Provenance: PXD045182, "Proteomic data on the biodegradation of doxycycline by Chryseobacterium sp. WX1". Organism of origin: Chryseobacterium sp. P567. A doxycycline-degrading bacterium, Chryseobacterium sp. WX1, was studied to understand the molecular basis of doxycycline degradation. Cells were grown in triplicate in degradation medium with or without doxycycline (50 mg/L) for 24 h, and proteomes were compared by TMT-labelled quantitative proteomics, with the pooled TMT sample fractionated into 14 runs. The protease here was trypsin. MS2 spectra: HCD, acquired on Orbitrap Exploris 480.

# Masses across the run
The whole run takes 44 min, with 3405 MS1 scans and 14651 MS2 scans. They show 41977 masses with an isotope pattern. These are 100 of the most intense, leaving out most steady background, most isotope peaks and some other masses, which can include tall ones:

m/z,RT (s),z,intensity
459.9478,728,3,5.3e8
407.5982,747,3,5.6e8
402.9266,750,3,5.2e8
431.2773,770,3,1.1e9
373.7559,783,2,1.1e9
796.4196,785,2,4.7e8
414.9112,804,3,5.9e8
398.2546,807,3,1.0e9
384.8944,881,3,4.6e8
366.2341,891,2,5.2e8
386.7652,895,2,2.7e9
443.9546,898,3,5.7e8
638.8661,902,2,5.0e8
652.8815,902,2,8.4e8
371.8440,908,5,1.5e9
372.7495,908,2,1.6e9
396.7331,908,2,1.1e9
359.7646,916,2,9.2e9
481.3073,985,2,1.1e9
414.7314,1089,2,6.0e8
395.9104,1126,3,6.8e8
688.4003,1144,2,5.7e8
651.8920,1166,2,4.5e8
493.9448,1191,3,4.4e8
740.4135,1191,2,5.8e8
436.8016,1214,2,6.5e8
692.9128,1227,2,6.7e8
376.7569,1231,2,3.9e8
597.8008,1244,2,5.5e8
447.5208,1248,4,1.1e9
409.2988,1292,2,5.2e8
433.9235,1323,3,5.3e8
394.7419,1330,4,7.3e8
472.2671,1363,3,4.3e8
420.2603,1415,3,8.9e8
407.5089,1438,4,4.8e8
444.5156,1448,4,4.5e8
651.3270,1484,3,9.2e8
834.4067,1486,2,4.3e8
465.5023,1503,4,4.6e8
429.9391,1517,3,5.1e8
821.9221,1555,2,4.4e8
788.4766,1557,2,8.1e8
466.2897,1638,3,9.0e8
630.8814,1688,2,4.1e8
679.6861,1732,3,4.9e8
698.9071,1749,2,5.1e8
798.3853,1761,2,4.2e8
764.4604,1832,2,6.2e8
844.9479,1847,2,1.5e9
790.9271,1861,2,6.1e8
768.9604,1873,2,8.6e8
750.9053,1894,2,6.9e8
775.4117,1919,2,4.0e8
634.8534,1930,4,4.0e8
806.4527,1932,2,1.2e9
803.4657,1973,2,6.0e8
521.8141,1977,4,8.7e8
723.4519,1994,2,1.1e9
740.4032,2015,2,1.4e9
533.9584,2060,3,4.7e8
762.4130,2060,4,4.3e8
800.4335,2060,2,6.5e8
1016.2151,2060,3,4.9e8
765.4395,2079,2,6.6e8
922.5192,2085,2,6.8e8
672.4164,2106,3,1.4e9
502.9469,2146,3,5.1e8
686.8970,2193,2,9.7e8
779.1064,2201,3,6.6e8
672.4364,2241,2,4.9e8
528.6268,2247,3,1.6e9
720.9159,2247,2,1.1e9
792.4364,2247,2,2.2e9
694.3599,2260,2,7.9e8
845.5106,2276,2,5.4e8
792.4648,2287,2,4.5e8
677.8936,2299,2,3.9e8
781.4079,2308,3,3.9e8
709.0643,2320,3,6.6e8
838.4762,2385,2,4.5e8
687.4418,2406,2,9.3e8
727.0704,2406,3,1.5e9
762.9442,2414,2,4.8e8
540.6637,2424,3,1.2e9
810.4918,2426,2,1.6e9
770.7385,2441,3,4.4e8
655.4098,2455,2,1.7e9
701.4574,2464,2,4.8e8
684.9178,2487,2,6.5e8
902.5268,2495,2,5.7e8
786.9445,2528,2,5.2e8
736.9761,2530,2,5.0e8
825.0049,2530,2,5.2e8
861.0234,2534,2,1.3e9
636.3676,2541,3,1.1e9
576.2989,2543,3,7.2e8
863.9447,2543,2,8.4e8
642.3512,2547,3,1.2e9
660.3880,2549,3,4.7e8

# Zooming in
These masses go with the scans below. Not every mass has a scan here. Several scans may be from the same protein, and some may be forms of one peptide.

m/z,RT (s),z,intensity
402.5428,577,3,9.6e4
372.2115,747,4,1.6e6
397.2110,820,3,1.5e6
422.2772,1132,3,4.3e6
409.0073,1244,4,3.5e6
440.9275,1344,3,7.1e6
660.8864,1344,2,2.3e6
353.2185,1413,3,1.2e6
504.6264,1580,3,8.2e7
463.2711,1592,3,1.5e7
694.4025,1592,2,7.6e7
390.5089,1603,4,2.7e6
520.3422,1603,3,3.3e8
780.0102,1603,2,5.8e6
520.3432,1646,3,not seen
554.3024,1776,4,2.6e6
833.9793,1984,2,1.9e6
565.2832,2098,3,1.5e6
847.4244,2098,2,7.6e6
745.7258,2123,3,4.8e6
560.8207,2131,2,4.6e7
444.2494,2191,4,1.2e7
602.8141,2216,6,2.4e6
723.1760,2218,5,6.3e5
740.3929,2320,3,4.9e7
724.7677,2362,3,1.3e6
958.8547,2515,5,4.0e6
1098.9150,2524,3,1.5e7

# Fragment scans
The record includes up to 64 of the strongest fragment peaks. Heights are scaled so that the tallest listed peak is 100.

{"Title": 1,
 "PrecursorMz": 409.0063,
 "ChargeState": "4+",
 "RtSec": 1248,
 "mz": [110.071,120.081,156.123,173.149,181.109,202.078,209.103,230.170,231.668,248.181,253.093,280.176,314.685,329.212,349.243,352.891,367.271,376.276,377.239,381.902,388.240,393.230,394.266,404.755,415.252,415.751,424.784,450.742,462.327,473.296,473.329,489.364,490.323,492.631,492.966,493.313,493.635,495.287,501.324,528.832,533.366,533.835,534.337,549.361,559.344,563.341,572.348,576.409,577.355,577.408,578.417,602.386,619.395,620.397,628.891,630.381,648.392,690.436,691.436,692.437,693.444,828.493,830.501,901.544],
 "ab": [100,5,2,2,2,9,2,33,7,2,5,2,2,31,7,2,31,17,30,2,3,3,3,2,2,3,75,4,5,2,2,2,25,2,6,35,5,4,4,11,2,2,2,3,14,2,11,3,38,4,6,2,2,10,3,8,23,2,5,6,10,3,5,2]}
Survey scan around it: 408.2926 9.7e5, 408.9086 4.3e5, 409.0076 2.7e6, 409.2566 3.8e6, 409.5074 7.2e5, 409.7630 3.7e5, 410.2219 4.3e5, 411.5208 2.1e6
Likeliest peptide: [TMT6plex]-FISAHDK[TMT6plex]K[TMT6plex], secure, 99%
Fragment matches: Imm-H (110.071), Imm-F (120.081), internal-AH-CO (181.109), internal-AH (209.103), intact tag (230.170), internal-HD (253.093), y4+++ (329.212), a1 (349.243), y5+++ (352.891), y2++ (367.271), y1 (376.276), b1 (377.239), y6+++ (381.902), b5++ (393.230), y3++ (424.784), b6++ (450.742), a2 (462.327), b2 (490.323), y4++ (493.313), y5++ (528.832), a3 (549.361), b3-H2O (559.344), y6-H2O++ (563.341), y6++ (572.348), b3 (577.355), a4 (620.397), y7++ (628.891), b4-H2O (630.381), b4 (648.392)

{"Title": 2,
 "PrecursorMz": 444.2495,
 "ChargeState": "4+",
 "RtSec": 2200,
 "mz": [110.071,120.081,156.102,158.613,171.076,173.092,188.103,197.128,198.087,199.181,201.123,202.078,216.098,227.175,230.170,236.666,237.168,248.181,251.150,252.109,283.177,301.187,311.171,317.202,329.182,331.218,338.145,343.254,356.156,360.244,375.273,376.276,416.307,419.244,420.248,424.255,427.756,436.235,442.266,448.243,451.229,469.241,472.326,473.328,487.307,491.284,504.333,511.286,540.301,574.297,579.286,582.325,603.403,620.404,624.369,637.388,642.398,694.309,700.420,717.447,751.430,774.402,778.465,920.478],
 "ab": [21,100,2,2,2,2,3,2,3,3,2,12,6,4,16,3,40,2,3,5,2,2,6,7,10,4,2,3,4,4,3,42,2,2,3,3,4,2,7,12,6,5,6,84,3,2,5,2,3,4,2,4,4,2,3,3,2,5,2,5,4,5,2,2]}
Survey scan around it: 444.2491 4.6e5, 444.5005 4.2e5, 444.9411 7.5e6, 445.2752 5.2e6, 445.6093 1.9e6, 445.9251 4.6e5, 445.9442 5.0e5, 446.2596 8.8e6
Likeliest peptide: [TMT6plex]-SMMDLLHNVQK[TMT6plex], secure, 99%
Fragment matches: Imm-H (110.071), intact tag (230.170), b1 (317.202), y1 (376.276), y5-NH3++ (419.244), a2 (420.248), y5++ (427.756), b2 (448.243), y2-NH3 (487.307), y2 (504.333), b3 (579.286), y3 (603.403), b4 (694.309), y4-NH3 (700.420), y4 (717.447), b6 (920.478)

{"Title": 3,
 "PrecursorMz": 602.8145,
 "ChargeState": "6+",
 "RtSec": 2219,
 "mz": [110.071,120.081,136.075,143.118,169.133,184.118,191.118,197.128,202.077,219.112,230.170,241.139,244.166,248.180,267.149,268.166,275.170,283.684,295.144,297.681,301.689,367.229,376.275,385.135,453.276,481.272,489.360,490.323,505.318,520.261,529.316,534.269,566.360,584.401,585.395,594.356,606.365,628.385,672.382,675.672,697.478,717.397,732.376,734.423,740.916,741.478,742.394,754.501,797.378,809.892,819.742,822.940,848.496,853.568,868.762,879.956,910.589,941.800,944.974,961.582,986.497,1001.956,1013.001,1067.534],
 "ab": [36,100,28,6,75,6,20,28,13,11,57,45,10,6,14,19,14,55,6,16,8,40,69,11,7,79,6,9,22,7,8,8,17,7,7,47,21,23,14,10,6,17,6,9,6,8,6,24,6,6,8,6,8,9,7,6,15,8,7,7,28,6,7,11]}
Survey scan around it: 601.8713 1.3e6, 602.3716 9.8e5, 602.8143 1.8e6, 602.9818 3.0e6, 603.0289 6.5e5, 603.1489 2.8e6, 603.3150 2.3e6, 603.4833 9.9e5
Likeliest peptide: [TMT6plex]-HNIPVAFFFDGIHEDYHK[TMT6plex]PGDDPEK[TMT6plex], secure, 99%
Fragment matches: Imm-H (110.071), Imm-F (120.081), Imm-Y (136.075), internal-PV-CO (169.133), b1++ (184.118), internal-AF-CO (191.118), internal-PV (197.128), internal-AF (219.112), intact tag (230.170), b2++ (241.139), internal-FF-CO (267.149), internal-PVA (268.166), internal-FF (295.144), b3++ (297.681), y3++ (301.689), b1 (367.229), y1 (376.275), internal-PGDD (385.135), a2 (453.276), b2 (481.272), y2 (505.318), a3 (566.360), b3 (594.356), y8++ (672.382), y13+++ (675.672), y4 (717.397), y15+++ (732.376), y9++ (740.916), y17+++ (819.742), y18+++ (868.762), y11++ (879.956), y7 (986.497), y13++ (1013.001)

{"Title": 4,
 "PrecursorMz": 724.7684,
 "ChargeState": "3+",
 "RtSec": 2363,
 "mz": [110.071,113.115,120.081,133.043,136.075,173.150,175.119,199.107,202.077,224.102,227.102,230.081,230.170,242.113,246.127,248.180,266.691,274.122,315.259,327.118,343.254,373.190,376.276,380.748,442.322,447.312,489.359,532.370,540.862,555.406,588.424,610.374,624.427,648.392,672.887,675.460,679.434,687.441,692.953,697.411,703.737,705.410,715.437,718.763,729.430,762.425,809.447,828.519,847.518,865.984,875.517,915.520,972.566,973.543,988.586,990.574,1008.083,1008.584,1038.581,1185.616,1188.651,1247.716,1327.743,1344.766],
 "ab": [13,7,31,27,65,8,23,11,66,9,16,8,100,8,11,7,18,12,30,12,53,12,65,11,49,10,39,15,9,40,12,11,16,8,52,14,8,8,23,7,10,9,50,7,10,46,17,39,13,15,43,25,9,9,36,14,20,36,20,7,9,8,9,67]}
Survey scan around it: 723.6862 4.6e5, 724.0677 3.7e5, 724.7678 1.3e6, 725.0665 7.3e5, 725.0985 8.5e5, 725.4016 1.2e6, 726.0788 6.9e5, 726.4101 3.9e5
Likeliest peptide: [TMT6plex]-IVIC[Carbamidomethyl]IPSGITEVEK[TMT6plex]R, secure, 99%
Fragment matches: Imm-C(cam) (133.043), y1 (175.119), internal-PSG-H2O (224.102), intact tag (230.170), internal-PSG (242.113), y2++ (266.691), a1 (315.259), b1 (343.254), internal-VIC[Carbamidomethyl] (373.190), y4++ (380.748), b2 (442.322), b3 (555.406), y10++ (672.887), a4 (687.441), b4 (715.437), p-H2O+++ (718.763), y11++ (729.430), y12++ (809.447), b5 (828.519), y13++ (865.984), y14++ (915.520), y6-H2O (972.566), y6-NH3 (973.543), y6 (990.574), y9 (1247.716), y10-NH3 (1327.743), y10 (1344.766)

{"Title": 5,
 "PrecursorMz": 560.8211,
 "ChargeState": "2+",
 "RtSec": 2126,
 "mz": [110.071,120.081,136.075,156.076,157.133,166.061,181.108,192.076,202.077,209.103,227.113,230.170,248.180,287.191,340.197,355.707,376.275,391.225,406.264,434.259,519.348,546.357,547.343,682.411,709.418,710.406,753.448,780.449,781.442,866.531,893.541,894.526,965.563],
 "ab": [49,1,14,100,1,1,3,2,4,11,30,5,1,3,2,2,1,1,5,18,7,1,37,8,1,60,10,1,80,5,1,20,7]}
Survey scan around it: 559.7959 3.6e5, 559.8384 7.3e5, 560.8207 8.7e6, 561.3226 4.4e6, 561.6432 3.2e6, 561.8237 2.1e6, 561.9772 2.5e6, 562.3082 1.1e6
Likeliest peptide: [TMT6plex]-GFIYAIAH, secure, 99%
Fragment matches: Imm-H (110.071), Imm-F (120.081), Imm-Y (136.075), y1 (156.076), y2-H2O (209.103), y2 (227.113), intact tag (230.170), b1 (287.191), y3 (340.197), a2 (406.264), b2 (434.259), a3 (519.348), b3 (547.343), a4 (682.411), b4 (710.406), a5 (753.448), b5 (781.442), a6 (866.531), b6 (894.526), b7 (965.563)

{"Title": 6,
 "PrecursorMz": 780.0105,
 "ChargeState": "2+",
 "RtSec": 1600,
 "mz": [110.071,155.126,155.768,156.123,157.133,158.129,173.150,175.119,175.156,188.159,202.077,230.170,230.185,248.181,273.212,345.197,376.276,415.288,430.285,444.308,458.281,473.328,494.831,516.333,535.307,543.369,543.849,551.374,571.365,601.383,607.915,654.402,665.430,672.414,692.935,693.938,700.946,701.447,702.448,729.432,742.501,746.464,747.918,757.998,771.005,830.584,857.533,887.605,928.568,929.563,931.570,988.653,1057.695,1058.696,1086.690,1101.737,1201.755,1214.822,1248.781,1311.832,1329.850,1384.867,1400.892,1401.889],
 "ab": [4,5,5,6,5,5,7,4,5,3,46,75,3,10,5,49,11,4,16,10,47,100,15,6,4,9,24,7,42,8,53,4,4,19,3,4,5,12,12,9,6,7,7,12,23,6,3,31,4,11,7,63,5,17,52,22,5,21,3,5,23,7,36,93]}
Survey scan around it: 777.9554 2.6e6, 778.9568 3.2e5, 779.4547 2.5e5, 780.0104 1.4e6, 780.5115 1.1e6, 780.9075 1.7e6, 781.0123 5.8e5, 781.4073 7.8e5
Likeliest peptide: [TMT6plex]-DLITGK[TMT6plex]PK[TMT6plex], secure, 99%
Fragment matches: intact tag (230.170), b1 (345.197), y1 (376.276), internal-GK[TMT6plex] (415.288), a2 (430.285), y4++ (444.308), b2 (458.281), y2 (473.328), y5++ (494.831), internal-TGK[TMT6plex] (516.333), a3 (543.369), b6++ (543.849), y6++ (551.374), b3 (571.365), y7++ (607.915), b4-H2O (654.402), b4 (672.414), b5 (729.432), p-H2O++ (771.005), y3 (830.584), y4 (887.605), y5 (988.653), a6 (1058.696), b6 (1086.690), y6 (1101.737), y7 (1214.822)

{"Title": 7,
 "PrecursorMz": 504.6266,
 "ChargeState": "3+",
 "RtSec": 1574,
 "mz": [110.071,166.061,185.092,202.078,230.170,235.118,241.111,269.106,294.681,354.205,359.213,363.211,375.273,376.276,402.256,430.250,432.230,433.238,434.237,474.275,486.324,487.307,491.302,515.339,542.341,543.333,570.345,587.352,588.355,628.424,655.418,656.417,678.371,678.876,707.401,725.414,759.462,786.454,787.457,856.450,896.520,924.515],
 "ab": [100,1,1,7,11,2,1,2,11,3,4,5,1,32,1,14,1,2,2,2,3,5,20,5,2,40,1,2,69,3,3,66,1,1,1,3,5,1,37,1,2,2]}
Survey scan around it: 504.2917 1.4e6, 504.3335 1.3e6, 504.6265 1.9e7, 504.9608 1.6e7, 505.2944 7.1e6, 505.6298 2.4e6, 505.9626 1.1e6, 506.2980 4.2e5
Likeliest peptide: [TMT6plex]-EAIIEYSTK[TMT6plex], favoured, 80%
Fragment matches: intact tag (230.170), b1 (359.213), y1 (376.276), a2 (402.256), b2 (430.250), a3 (515.339), b3 (543.333), a4 (628.424), b4 (656.417)

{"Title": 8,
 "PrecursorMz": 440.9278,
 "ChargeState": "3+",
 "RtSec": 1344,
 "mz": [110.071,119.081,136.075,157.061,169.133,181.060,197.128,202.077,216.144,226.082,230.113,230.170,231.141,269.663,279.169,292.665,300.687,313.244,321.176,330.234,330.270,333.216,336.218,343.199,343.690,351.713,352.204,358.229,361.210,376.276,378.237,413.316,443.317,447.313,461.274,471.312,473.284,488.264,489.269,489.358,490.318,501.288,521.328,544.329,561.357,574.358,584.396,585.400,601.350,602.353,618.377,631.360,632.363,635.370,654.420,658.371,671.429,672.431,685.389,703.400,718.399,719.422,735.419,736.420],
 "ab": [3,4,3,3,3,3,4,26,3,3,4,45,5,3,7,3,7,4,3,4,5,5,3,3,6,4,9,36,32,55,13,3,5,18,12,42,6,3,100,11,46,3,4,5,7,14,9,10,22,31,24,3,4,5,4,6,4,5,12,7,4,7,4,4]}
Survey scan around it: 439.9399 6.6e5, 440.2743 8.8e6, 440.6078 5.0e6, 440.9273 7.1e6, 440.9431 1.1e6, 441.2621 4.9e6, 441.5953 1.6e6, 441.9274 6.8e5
Likeliest peptide: [TMT6plex]-MQITQNK[TMT6plex], secure, 99%
Fragment matches: internal-TQ (230.113), intact tag (230.170), a1 (333.216), internal-QIT (343.199), b1 (361.210), y1 (376.276), a2 (461.274), b2 (489.269), y2 (490.318), a3 (574.358), y3-NH3 (601.350), b3 (602.353), y3 (618.377), b4-H2O (685.389), b4 (703.400), y4 (719.422)

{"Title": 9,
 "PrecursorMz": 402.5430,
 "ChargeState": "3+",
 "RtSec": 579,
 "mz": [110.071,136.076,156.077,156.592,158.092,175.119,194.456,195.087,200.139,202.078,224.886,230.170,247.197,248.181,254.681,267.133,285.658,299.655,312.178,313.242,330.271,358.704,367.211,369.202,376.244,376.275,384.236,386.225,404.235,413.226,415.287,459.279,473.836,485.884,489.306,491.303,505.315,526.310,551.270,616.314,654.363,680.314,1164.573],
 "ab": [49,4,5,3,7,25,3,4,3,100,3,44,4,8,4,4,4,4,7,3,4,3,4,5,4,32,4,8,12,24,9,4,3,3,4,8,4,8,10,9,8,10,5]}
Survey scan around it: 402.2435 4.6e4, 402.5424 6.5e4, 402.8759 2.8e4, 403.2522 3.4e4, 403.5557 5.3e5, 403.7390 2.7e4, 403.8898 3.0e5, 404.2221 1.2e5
Likeliest peptide: [TMT6plex]-SSM[Oxidation]ELTHR, secure, 99%
Fragment matches: Imm-H (110.071), y2++ (156.592), y1-NH3 (158.092), y1 (175.119), intact tag (230.170), y2 (312.178), b2-H2O (386.225), b2 (404.235), y3 (413.226), y4 (526.310), b3 (551.270), b4-CH4SO (616.314), b4 (680.314)

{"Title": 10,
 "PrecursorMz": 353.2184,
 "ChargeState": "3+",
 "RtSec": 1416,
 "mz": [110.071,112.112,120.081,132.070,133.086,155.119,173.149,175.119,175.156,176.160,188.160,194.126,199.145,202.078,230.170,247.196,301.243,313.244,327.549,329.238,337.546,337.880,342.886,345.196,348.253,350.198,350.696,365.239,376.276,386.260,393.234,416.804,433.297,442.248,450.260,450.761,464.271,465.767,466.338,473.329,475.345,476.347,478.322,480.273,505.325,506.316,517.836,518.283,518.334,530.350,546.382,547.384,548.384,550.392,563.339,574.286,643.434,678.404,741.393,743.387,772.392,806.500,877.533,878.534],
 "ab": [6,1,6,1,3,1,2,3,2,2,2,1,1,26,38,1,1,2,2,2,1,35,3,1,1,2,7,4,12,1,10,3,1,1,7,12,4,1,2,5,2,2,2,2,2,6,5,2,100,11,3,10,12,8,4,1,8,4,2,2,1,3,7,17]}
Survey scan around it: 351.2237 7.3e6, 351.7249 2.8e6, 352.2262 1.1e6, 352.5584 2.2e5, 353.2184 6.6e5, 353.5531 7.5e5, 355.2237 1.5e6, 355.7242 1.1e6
Likeliest peptide: unassigned

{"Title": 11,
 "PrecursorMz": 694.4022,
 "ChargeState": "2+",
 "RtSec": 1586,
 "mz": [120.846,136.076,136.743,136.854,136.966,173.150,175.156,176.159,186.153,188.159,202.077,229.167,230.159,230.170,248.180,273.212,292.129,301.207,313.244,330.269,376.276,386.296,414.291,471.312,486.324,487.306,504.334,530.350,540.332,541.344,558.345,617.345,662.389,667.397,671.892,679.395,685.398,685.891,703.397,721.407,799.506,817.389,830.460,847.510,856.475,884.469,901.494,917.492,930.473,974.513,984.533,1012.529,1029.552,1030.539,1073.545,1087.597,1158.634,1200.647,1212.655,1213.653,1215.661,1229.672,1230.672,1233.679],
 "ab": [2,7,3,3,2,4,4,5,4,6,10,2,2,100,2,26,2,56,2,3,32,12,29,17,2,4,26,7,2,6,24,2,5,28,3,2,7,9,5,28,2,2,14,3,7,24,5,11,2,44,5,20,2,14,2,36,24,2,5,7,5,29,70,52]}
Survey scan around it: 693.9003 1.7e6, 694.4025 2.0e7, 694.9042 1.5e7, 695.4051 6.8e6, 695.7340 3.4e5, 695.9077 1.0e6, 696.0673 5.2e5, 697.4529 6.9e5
Likeliest peptide: [TMT6plex]-ALGSYYQK[TMT6plex], secure, 99%
Fragment matches: Imm-Y (136.076), intact tag (230.170), a1 (273.212), internal-YQ (292.129), b1 (301.207), y1 (376.276), a2 (386.296), b2 (414.291), b3 (471.312), y2-H2O (486.324), y2-NH3 (487.306), y2 (504.334), a4 (530.350), b4-H2O (540.332), b4 (558.345), y3 (667.397), p-H2O++ (685.398), p-NH3++ (685.891), b5-H2O (703.397), b5 (721.407), y4 (830.460), a6 (856.475), b6 (884.469), y5 (917.492), y6 (974.513), a7 (984.533), b7 (1012.529), y7 (1087.597)

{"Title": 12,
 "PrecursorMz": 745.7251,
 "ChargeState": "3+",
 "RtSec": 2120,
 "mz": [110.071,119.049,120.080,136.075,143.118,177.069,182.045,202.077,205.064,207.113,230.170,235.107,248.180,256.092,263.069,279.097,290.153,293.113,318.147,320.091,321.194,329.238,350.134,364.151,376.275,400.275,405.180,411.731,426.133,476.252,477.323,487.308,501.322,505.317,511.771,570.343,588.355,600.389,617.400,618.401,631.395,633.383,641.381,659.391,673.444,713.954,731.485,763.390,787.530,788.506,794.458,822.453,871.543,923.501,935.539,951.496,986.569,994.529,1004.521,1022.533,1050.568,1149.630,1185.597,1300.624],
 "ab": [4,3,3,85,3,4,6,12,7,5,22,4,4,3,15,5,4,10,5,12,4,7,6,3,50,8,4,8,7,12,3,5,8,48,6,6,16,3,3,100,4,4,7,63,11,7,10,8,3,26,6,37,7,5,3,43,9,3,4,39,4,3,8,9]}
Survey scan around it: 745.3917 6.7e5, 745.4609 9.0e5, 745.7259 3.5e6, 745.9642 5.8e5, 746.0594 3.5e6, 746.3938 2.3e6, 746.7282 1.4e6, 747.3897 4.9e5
Likeliest peptide: [TMT6plex]-VATSAYEAYDM[Oxidation]GILEK[TMT6plex], secure, 99%
Fragment matches: Imm-Y (136.075), internal-M[Oxidation]G-CO (177.069), internal-M[Oxidation]G (205.064), internal-AY-CO (207.113), intact tag (230.170), internal-AY (235.107), internal-DM[Oxidation] (263.069), internal-YD (279.097), internal-YE (293.113), internal-M[Oxidation]GI (318.147), internal-DM[Oxidation]G (320.091), b1 (329.238), internal-AYD (350.134), internal-AYE (364.151), y1 (376.275), b2 (400.275), internal-YDM[Oxidation] (426.133), y2-H2O (487.308), b3 (501.322), y2 (505.317), b4-H2O (570.343), b4 (588.355), y3-H2O (600.389), y3 (618.401), a5 (631.395), b5-H2O (641.381), b5 (659.391), y4 (731.485), y5 (788.506), a6 (794.458), b6 (822.453), y6-CH4SO (871.543), a7 (923.501), y6 (935.539), b7 (951.496), y7-CH4SO (986.569), b8-H2O (1004.521), b8 (1022.533), y7 (1050.568), y8-CH4SO (1149.630), b9 (1185.597), b10 (1300.624)

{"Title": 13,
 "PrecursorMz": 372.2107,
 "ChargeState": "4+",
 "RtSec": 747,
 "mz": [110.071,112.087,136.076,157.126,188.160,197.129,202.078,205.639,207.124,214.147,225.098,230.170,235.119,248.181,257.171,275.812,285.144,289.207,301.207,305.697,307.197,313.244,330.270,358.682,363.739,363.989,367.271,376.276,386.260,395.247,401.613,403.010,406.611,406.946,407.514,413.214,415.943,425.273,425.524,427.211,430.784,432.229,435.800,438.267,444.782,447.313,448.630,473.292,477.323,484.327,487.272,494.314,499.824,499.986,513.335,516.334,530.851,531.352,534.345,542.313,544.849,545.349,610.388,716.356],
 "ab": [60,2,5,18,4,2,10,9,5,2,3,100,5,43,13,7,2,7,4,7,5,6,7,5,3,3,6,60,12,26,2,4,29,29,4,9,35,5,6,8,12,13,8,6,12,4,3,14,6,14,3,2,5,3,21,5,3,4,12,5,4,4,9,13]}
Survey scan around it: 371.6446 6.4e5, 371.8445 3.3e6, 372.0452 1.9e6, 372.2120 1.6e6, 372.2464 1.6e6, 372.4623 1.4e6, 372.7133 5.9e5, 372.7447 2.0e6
Likeliest peptide: [TMT6plex]-AHYDHVGTK[TMT6plex], secure, 99%
Fragment matches: Imm-H (110.071), Imm-Y (136.076), intact tag (230.170), b5+++ (285.144), b1 (301.207), b4++ (358.682), y1 (376.276), b5++ (427.211), b2 (438.267), y2 (477.323), y3-H2O (516.334), y3 (534.345), b4 (716.356)

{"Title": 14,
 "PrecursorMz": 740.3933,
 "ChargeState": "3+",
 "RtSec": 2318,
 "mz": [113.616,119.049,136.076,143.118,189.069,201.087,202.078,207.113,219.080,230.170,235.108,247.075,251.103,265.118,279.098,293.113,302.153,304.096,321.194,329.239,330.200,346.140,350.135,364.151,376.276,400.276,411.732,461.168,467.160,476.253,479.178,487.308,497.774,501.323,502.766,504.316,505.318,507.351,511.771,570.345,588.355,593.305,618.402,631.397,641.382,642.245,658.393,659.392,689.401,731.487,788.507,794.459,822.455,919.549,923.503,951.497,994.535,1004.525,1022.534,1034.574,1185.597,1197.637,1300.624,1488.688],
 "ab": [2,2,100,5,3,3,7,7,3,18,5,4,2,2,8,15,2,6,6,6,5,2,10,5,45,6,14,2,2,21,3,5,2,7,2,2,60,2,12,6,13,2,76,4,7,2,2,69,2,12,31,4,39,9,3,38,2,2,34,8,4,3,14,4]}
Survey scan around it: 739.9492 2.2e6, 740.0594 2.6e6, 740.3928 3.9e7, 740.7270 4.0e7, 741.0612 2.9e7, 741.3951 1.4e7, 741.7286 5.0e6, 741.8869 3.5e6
Relative to scan 12, the neutral mass is about 16.00 Da lighter. The peaks in common include scan 12's b8, b9, b10, y1, y2, y3, y4 and y5. Moved by the same mass: scan 12's y6 to 919.549, y7 to 1034.574.
Likeliest peptide: [TMT6plex]-VATSAYEAYDMGILEK[TMT6plex], secure, 99%
Fragment matches: Imm-Y (136.076), internal-MG (189.069), internal-EA (201.087), internal-AY-CO (207.113), internal-DM-CO (219.080), intact tag (230.170), internal-AY (235.108), internal-DM (247.075), internal-YD-CO (251.103), internal-YE-CO (265.118), internal-YD (279.098), internal-YE (293.113), internal-MGI (302.153), internal-DMG (304.096), b1 (329.239), internal-AYE-H2O (346.140), internal-AYD (350.135), internal-AYE (364.151), y1 (376.276), b2 (400.276), internal-YDMG (467.160), internal-EAYD (479.178), y2-H2O (487.308), b3 (501.323), y2 (505.318), b4-H2O (570.345), b4 (588.355), y3 (618.402), a5 (631.397), b5-H2O (641.382), b5 (659.392), y4 (731.487), y5 (788.507), a6 (794.459), b6 (822.455), y6 (919.549), a7 (923.503), b7 (951.497), a8 (994.535), b8-H2O (1004.525), b8 (1022.534), y7 (1034.574), b9 (1185.597), y8 (1197.637), b10 (1300.624), b12 (1488.688)

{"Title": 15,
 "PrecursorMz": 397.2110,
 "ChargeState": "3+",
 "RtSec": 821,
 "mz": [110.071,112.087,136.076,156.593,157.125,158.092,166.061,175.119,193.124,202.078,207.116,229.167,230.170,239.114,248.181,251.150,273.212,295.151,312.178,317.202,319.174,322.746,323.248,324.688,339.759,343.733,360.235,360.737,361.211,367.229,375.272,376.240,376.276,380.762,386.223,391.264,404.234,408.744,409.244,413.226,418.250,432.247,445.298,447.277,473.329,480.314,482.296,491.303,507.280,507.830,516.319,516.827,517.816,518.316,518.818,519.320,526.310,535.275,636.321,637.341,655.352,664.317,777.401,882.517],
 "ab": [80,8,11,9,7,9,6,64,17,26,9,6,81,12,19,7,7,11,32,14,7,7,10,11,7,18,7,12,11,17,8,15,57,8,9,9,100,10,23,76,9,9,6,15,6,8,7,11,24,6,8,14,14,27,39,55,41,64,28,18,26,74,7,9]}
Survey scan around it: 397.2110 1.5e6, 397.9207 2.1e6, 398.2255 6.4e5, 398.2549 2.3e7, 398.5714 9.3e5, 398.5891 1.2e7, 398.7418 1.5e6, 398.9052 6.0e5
Compared with scan 9, the neutral mass is about 16.00 Da lighter. Shared peaks include that scan's b2, y1, y2, y2++, y3 and y4. Moved by the same mass: scan 9's b3 to 535.275, b4 to 664.317.
Likeliest peptide: [TMT6plex]-SSMELTHR, secure, 99%
Fragment matches: Imm-H (110.071), Imm-R-NH3 (112.087), y2++ (156.593), y1-NH3 (158.092), y1 (175.119), y3++ (207.116), intact tag (230.170), internal-TH (239.114), y2-NH3 (295.151), y2 (312.178), b1 (317.202), y5-H2O++ (319.174), a2 (376.240), b2-H2O (386.223), b2 (404.234), y3 (413.226), a3 (507.280), y4 (526.310), b3 (535.275), a4 (636.321), y5-H2O (637.341), y5 (655.352), b4 (664.317), b5 (777.401)

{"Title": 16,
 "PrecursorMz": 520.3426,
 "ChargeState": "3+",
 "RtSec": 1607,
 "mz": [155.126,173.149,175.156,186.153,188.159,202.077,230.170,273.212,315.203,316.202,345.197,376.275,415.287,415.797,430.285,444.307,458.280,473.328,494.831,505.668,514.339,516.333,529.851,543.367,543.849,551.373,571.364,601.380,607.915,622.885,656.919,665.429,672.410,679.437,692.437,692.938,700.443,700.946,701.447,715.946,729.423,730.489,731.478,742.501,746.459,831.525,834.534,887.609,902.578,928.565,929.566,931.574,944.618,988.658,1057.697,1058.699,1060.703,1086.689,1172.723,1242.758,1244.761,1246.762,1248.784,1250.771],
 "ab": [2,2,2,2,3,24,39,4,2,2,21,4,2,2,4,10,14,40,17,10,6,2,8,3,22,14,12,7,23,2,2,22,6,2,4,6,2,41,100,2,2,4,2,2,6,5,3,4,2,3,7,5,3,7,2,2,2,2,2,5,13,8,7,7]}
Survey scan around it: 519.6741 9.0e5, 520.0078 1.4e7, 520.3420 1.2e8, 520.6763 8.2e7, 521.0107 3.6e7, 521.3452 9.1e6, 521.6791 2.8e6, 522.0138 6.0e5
The same neutral mass as scan 6, in a different charge state and at about the same time. The peaks in common include that scan's y1, y2, y4, y4++, y5, y5++, y6++ and y7++.
Likeliest peptide: [TMT6plex]-DLITGK[TMT6plex]PK[TMT6plex], secure, 99%
Fragment matches: intact tag (230.170), b1 (345.197), y1 (376.275), y3++ (415.797), a2 (430.285), y4++ (444.307), b2 (458.280), y2 (473.328), y5++ (494.831), p-H2O+++ (514.339), internal-TGK[TMT6plex] (516.333), a3 (543.367), b6++ (543.849), y6++ (551.373), b3 (571.364), y7++ (607.915), b4 (672.410), y4 (887.609), y5 (988.658), a6 (1058.699), b6 (1086.689)

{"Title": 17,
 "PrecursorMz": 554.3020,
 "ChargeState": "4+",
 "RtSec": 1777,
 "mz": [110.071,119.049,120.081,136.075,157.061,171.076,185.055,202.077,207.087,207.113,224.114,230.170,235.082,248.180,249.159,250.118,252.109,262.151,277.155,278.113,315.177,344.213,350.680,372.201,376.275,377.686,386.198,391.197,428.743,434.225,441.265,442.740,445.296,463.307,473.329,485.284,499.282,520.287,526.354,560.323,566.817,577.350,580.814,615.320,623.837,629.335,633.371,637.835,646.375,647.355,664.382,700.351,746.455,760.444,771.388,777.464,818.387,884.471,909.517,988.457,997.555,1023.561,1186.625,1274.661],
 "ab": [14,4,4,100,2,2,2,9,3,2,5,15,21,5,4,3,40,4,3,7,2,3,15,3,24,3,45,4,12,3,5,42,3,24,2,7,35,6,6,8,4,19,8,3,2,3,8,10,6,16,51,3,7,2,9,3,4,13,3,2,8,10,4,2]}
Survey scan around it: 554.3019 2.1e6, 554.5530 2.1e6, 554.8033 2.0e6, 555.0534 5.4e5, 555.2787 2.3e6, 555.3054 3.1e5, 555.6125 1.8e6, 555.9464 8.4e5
Likeliest peptide: NHPITHAIIYNYLSNSK[TMT6plex], secure, 99%
Fragment matches: Imm-H (110.071), Imm-Y (136.075), a2 (224.114), intact tag (230.170), b2-NH3 (235.082), internal-IY-CO (249.159), internal-YN-CO (250.118), b2 (252.109), internal-IY (277.155), internal-YN (278.113), b6++ (350.680), y1 (376.275), b7-NH3++ (377.686), b7++ (386.198), internal-IYN (391.197), b8-NH3++ (434.225), b8++ (442.740), y2-H2O (445.296), y2 (463.307), b9++ (499.282), internal-PITHA (520.287), y3-NH3 (560.323), y3 (577.350), b10++ (580.814), internal-PITHAI (633.371), b11++ (637.835), y4-H2O (646.375), y4-NH3 (647.355), y4 (664.382), b6 (700.351), y5-NH3 (760.444), b7 (771.388), y5 (777.464), b8 (884.471), b9 (997.555), b11 (1274.661)

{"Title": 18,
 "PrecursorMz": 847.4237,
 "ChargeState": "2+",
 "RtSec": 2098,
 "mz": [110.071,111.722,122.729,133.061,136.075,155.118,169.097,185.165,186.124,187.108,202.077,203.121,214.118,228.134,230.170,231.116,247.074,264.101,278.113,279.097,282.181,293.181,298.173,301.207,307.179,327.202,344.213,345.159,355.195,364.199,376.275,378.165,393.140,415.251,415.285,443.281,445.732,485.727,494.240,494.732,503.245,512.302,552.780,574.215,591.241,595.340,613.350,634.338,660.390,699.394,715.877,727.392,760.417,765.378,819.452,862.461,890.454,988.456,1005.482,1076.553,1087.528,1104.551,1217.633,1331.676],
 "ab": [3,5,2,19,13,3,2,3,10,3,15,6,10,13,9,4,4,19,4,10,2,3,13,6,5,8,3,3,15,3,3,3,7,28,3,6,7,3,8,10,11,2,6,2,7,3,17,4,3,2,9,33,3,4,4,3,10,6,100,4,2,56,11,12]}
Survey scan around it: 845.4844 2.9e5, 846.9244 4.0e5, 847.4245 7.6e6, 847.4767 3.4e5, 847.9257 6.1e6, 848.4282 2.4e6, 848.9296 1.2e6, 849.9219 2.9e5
Likeliest peptide: [TMT6plex]-ANPTNYDVINVMN, secure, 99%
Fragment matches: y1 (133.061), Imm-Y (136.075), internal-NV-CO (186.124), internal-VM-CO (203.121), internal-NV (214.118), internal-IN (228.134), intact tag (230.170), internal-VM (231.116), y2-NH3 (247.074), y2 (264.101), internal-NY (278.113), internal-YD (279.097), b1 (301.207), internal-VIN (327.202), y3-H2O (345.159), internal-YDV (378.165), internal-NYD (393.140), b2 (415.251), b3 (512.302), internal-PTNYD (591.241), b4-H2O (595.340), b4 (613.350), a5 (699.394), b5 (727.392), a6 (862.461), b6 (890.454), b7-NH3 (988.456), b7 (1005.482), a8 (1076.553), b8-NH3 (1087.528), b8 (1104.551), b9 (1217.633), b10 (1331.676)

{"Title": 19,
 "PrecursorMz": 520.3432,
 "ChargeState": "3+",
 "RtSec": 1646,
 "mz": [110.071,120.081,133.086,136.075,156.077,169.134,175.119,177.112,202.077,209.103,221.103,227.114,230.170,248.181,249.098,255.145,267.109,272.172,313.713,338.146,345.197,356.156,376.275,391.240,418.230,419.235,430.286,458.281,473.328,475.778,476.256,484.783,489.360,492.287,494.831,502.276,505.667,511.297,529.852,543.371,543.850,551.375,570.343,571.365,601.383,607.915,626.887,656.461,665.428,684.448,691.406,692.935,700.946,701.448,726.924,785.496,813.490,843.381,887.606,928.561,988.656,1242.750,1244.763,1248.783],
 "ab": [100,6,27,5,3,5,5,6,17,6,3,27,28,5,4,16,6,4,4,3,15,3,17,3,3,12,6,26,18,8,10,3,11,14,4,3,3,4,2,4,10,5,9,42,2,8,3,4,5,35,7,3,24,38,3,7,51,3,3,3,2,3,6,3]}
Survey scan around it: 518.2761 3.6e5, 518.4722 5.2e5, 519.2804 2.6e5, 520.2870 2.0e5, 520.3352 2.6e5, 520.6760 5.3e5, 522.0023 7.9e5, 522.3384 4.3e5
Same neutral mass as scan 6, in a different charge state. Recurring here: that scan's b6++, y1, y2, y4, y5, y5++, y6++ and y7++.
Likeliest peptide: [TMT6plex]-DLITGK[TMT6plex]PK[TMT6plex], secure, 99%
Fragment matches: intact tag (230.170), b1 (345.197), y1 (376.275), a2 (430.286), b2 (458.281), y2 (473.328), y5++ (494.831), a3 (543.371), b6++ (543.850), y6++ (551.375), b3 (571.365), y7++ (607.915), y4 (887.606), y5 (988.656)

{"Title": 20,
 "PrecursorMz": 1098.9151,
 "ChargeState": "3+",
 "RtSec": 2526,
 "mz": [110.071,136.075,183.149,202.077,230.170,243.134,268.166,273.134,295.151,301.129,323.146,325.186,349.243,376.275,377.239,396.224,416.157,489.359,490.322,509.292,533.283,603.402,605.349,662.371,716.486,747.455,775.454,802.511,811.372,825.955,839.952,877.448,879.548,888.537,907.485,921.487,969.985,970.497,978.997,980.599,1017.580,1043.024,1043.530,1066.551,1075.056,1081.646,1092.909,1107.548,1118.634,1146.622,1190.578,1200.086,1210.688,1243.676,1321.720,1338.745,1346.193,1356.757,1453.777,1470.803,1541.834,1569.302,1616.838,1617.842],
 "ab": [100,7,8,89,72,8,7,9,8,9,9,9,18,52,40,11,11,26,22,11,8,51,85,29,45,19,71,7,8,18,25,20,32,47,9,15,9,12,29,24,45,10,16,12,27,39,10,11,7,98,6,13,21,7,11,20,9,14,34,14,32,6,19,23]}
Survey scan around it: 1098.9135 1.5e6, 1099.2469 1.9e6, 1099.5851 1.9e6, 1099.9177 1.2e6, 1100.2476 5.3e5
Likeliest peptide: [TMT6plex]-FIDGIIEEPLGGAHYDQETTYLNLK[TMT6plex], secure, 99%
Fragment matches: Imm-H (110.071), Imm-Y (136.075), intact tag (230.170), internal-IE (243.134), internal-PLG (268.166), internal-HY-CO (273.134), internal-HY (301.129), internal-GGAH (323.146), internal-PLGG (325.186), a1 (349.243), y1 (376.275), b1 (377.239), internal-PLGGA (396.224), internal-HYD (416.157), y2 (489.359), b2 (490.322), internal-PLGGAH (533.283), y3 (603.402), b3 (605.349), b4 (662.371), y4 (716.486), a5 (747.455), b5 (775.454), b14++ (839.952), y12++ (877.448), y5 (879.548), b6 (888.537), b15++ (921.487), y15++ (969.985), b16++ (978.997), y6 (980.599), b7 (1017.580), b17++ (1043.024), b17++ M+1 (1043.530), y17-NH3++ (1066.551), y17++ (1075.056), y7 (1081.646), p-H2O+++ (1092.909), b18++ (1107.548), a8 (1118.634), b8 (1146.622), b20-NH3++ (1200.086), y8 (1210.688), b9 (1243.676), y9-NH3 (1321.720), y9 (1338.745), b10 (1356.757), y10 (1453.777), b12 (1470.803), b13 (1541.834), y11 (1616.838), y11 M+1 (1617.842)

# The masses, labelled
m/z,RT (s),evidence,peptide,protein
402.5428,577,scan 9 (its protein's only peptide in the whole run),[TMT6plex]-SSM[Oxidation]ELTHR,tgt (rests on one peptide)
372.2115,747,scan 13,[TMT6plex]-AHYDHVGTK[TMT6plex],M28 family peptidase (A0A411DTE9)
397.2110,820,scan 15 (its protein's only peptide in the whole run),[TMT6plex]-SSMELTHR,tgt (rests on one peptide)
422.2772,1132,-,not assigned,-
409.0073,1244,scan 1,[TMT6plex]-FISAHDK[TMT6plex]K[TMT6plex],3-hydroxyacyl-CoA dehydrogenase/enoyl-CoA hydratase family protein (A0A411DTQ5)
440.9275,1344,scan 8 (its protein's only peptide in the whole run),[TMT6plex]-MQITQNK[TMT6plex],TolC family protein (A0A411DII2) (rests on one peptide)
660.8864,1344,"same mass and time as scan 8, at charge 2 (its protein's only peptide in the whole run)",[TMT6plex]-MQITQNK[TMT6plex],TolC family protein (A0A411DII2) (rests on one peptide)
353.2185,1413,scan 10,not assigned,-
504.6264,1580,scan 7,[TMT6plex]-EAIIEYSTK[TMT6plex] (uncertain),"murI, if the peptide is right"
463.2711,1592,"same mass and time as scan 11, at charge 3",[TMT6plex]-ALGSYYQK[TMT6plex],M28 family peptidase (A0A411DTE9)
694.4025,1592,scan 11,[TMT6plex]-ALGSYYQK[TMT6plex],M28 family peptidase (A0A411DTE9)
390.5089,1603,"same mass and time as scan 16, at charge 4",[TMT6plex]-DLITGK[TMT6plex]PK[TMT6plex],mreB
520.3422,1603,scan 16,[TMT6plex]-DLITGK[TMT6plex]PK[TMT6plex],mreB
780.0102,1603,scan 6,[TMT6plex]-DLITGK[TMT6plex]PK[TMT6plex],mreB
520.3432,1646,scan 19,[TMT6plex]-DLITGK[TMT6plex]PK[TMT6plex],mreB
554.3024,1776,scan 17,NHPITHAIIYNYLSNSK[TMT6plex],murI
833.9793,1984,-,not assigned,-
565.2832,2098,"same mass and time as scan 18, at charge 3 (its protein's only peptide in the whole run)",[TMT6plex]-ANPTNYDVINVMN,DUF4251 domain-containing protein (A0A411DP49) (rests on one peptide)
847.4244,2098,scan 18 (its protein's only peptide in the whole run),[TMT6plex]-ANPTNYDVINVMN,DUF4251 domain-containing protein (A0A411DP49) (rests on one peptide)
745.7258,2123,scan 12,[TMT6plex]-VATSAYEAYDM[Oxidation]GILEK[TMT6plex],3-hydroxyacyl-CoA dehydrogenase/enoyl-CoA hydratase family protein (A0A411DTQ5)
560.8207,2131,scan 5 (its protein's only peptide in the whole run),[TMT6plex]-GFIYAIAH,Proline-specific endopeptidase (A0A411DRD6) (rests on one peptide)
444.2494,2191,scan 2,[TMT6plex]-SMMDLLHNVQK[TMT6plex],3-hydroxyacyl-CoA dehydrogenase/enoyl-CoA hydratase family protein (A0A411DTQ5)
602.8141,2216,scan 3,[TMT6plex]-HNIPVAFFFDGIHEDYHK[TMT6plex]PGDDPEK[TMT6plex],M28 family peptidase (A0A411DTE9)
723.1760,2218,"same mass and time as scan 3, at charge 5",[TMT6plex]-HNIPVAFFFDGIHEDYHK[TMT6plex]PGDDPEK[TMT6plex],M28 family peptidase (A0A411DTE9)
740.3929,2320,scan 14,[TMT6plex]-VATSAYEAYDMGILEK[TMT6plex],3-hydroxyacyl-CoA dehydrogenase/enoyl-CoA hydratase family protein (A0A411DTQ5)
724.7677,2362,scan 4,[TMT6plex]-IVIC[Carbamidomethyl]IPSGITEVEK[TMT6plex]R,mreB
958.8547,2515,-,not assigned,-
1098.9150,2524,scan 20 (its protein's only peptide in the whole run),[TMT6plex]-FIDGIIEEPLGGAHYDQETTYLNLK[TMT6plex],accA (rests on one peptide)

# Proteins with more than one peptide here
- Scans 1, 2, 12 and 14: 3 peptides of 3-hydroxyacyl-CoA dehydrogenase/enoyl-CoA hydratase family protein (EU348_21955, A0A411DTQ5, Chryseobacterium indologenes). These scans cover residues 217-227, 658-673 and 732-739 of its 797 residues.
- Scans 3, 11 and 13: 3 peptides of M28 family peptidase (EU348_21680, A0A411DTE9, Chryseobacterium indologenes). These scans cover residues 94-101, 139-147 and 290-314 of its 346 residues.
- Scans 4, 6, 16 and 19: 2 peptides of Cell shape-determining protein MreB (mreB, A0A1Z3W6U4, Chryseobacterium indologenes). These scans cover residues 105-119 and 237-244 of its 341 residues.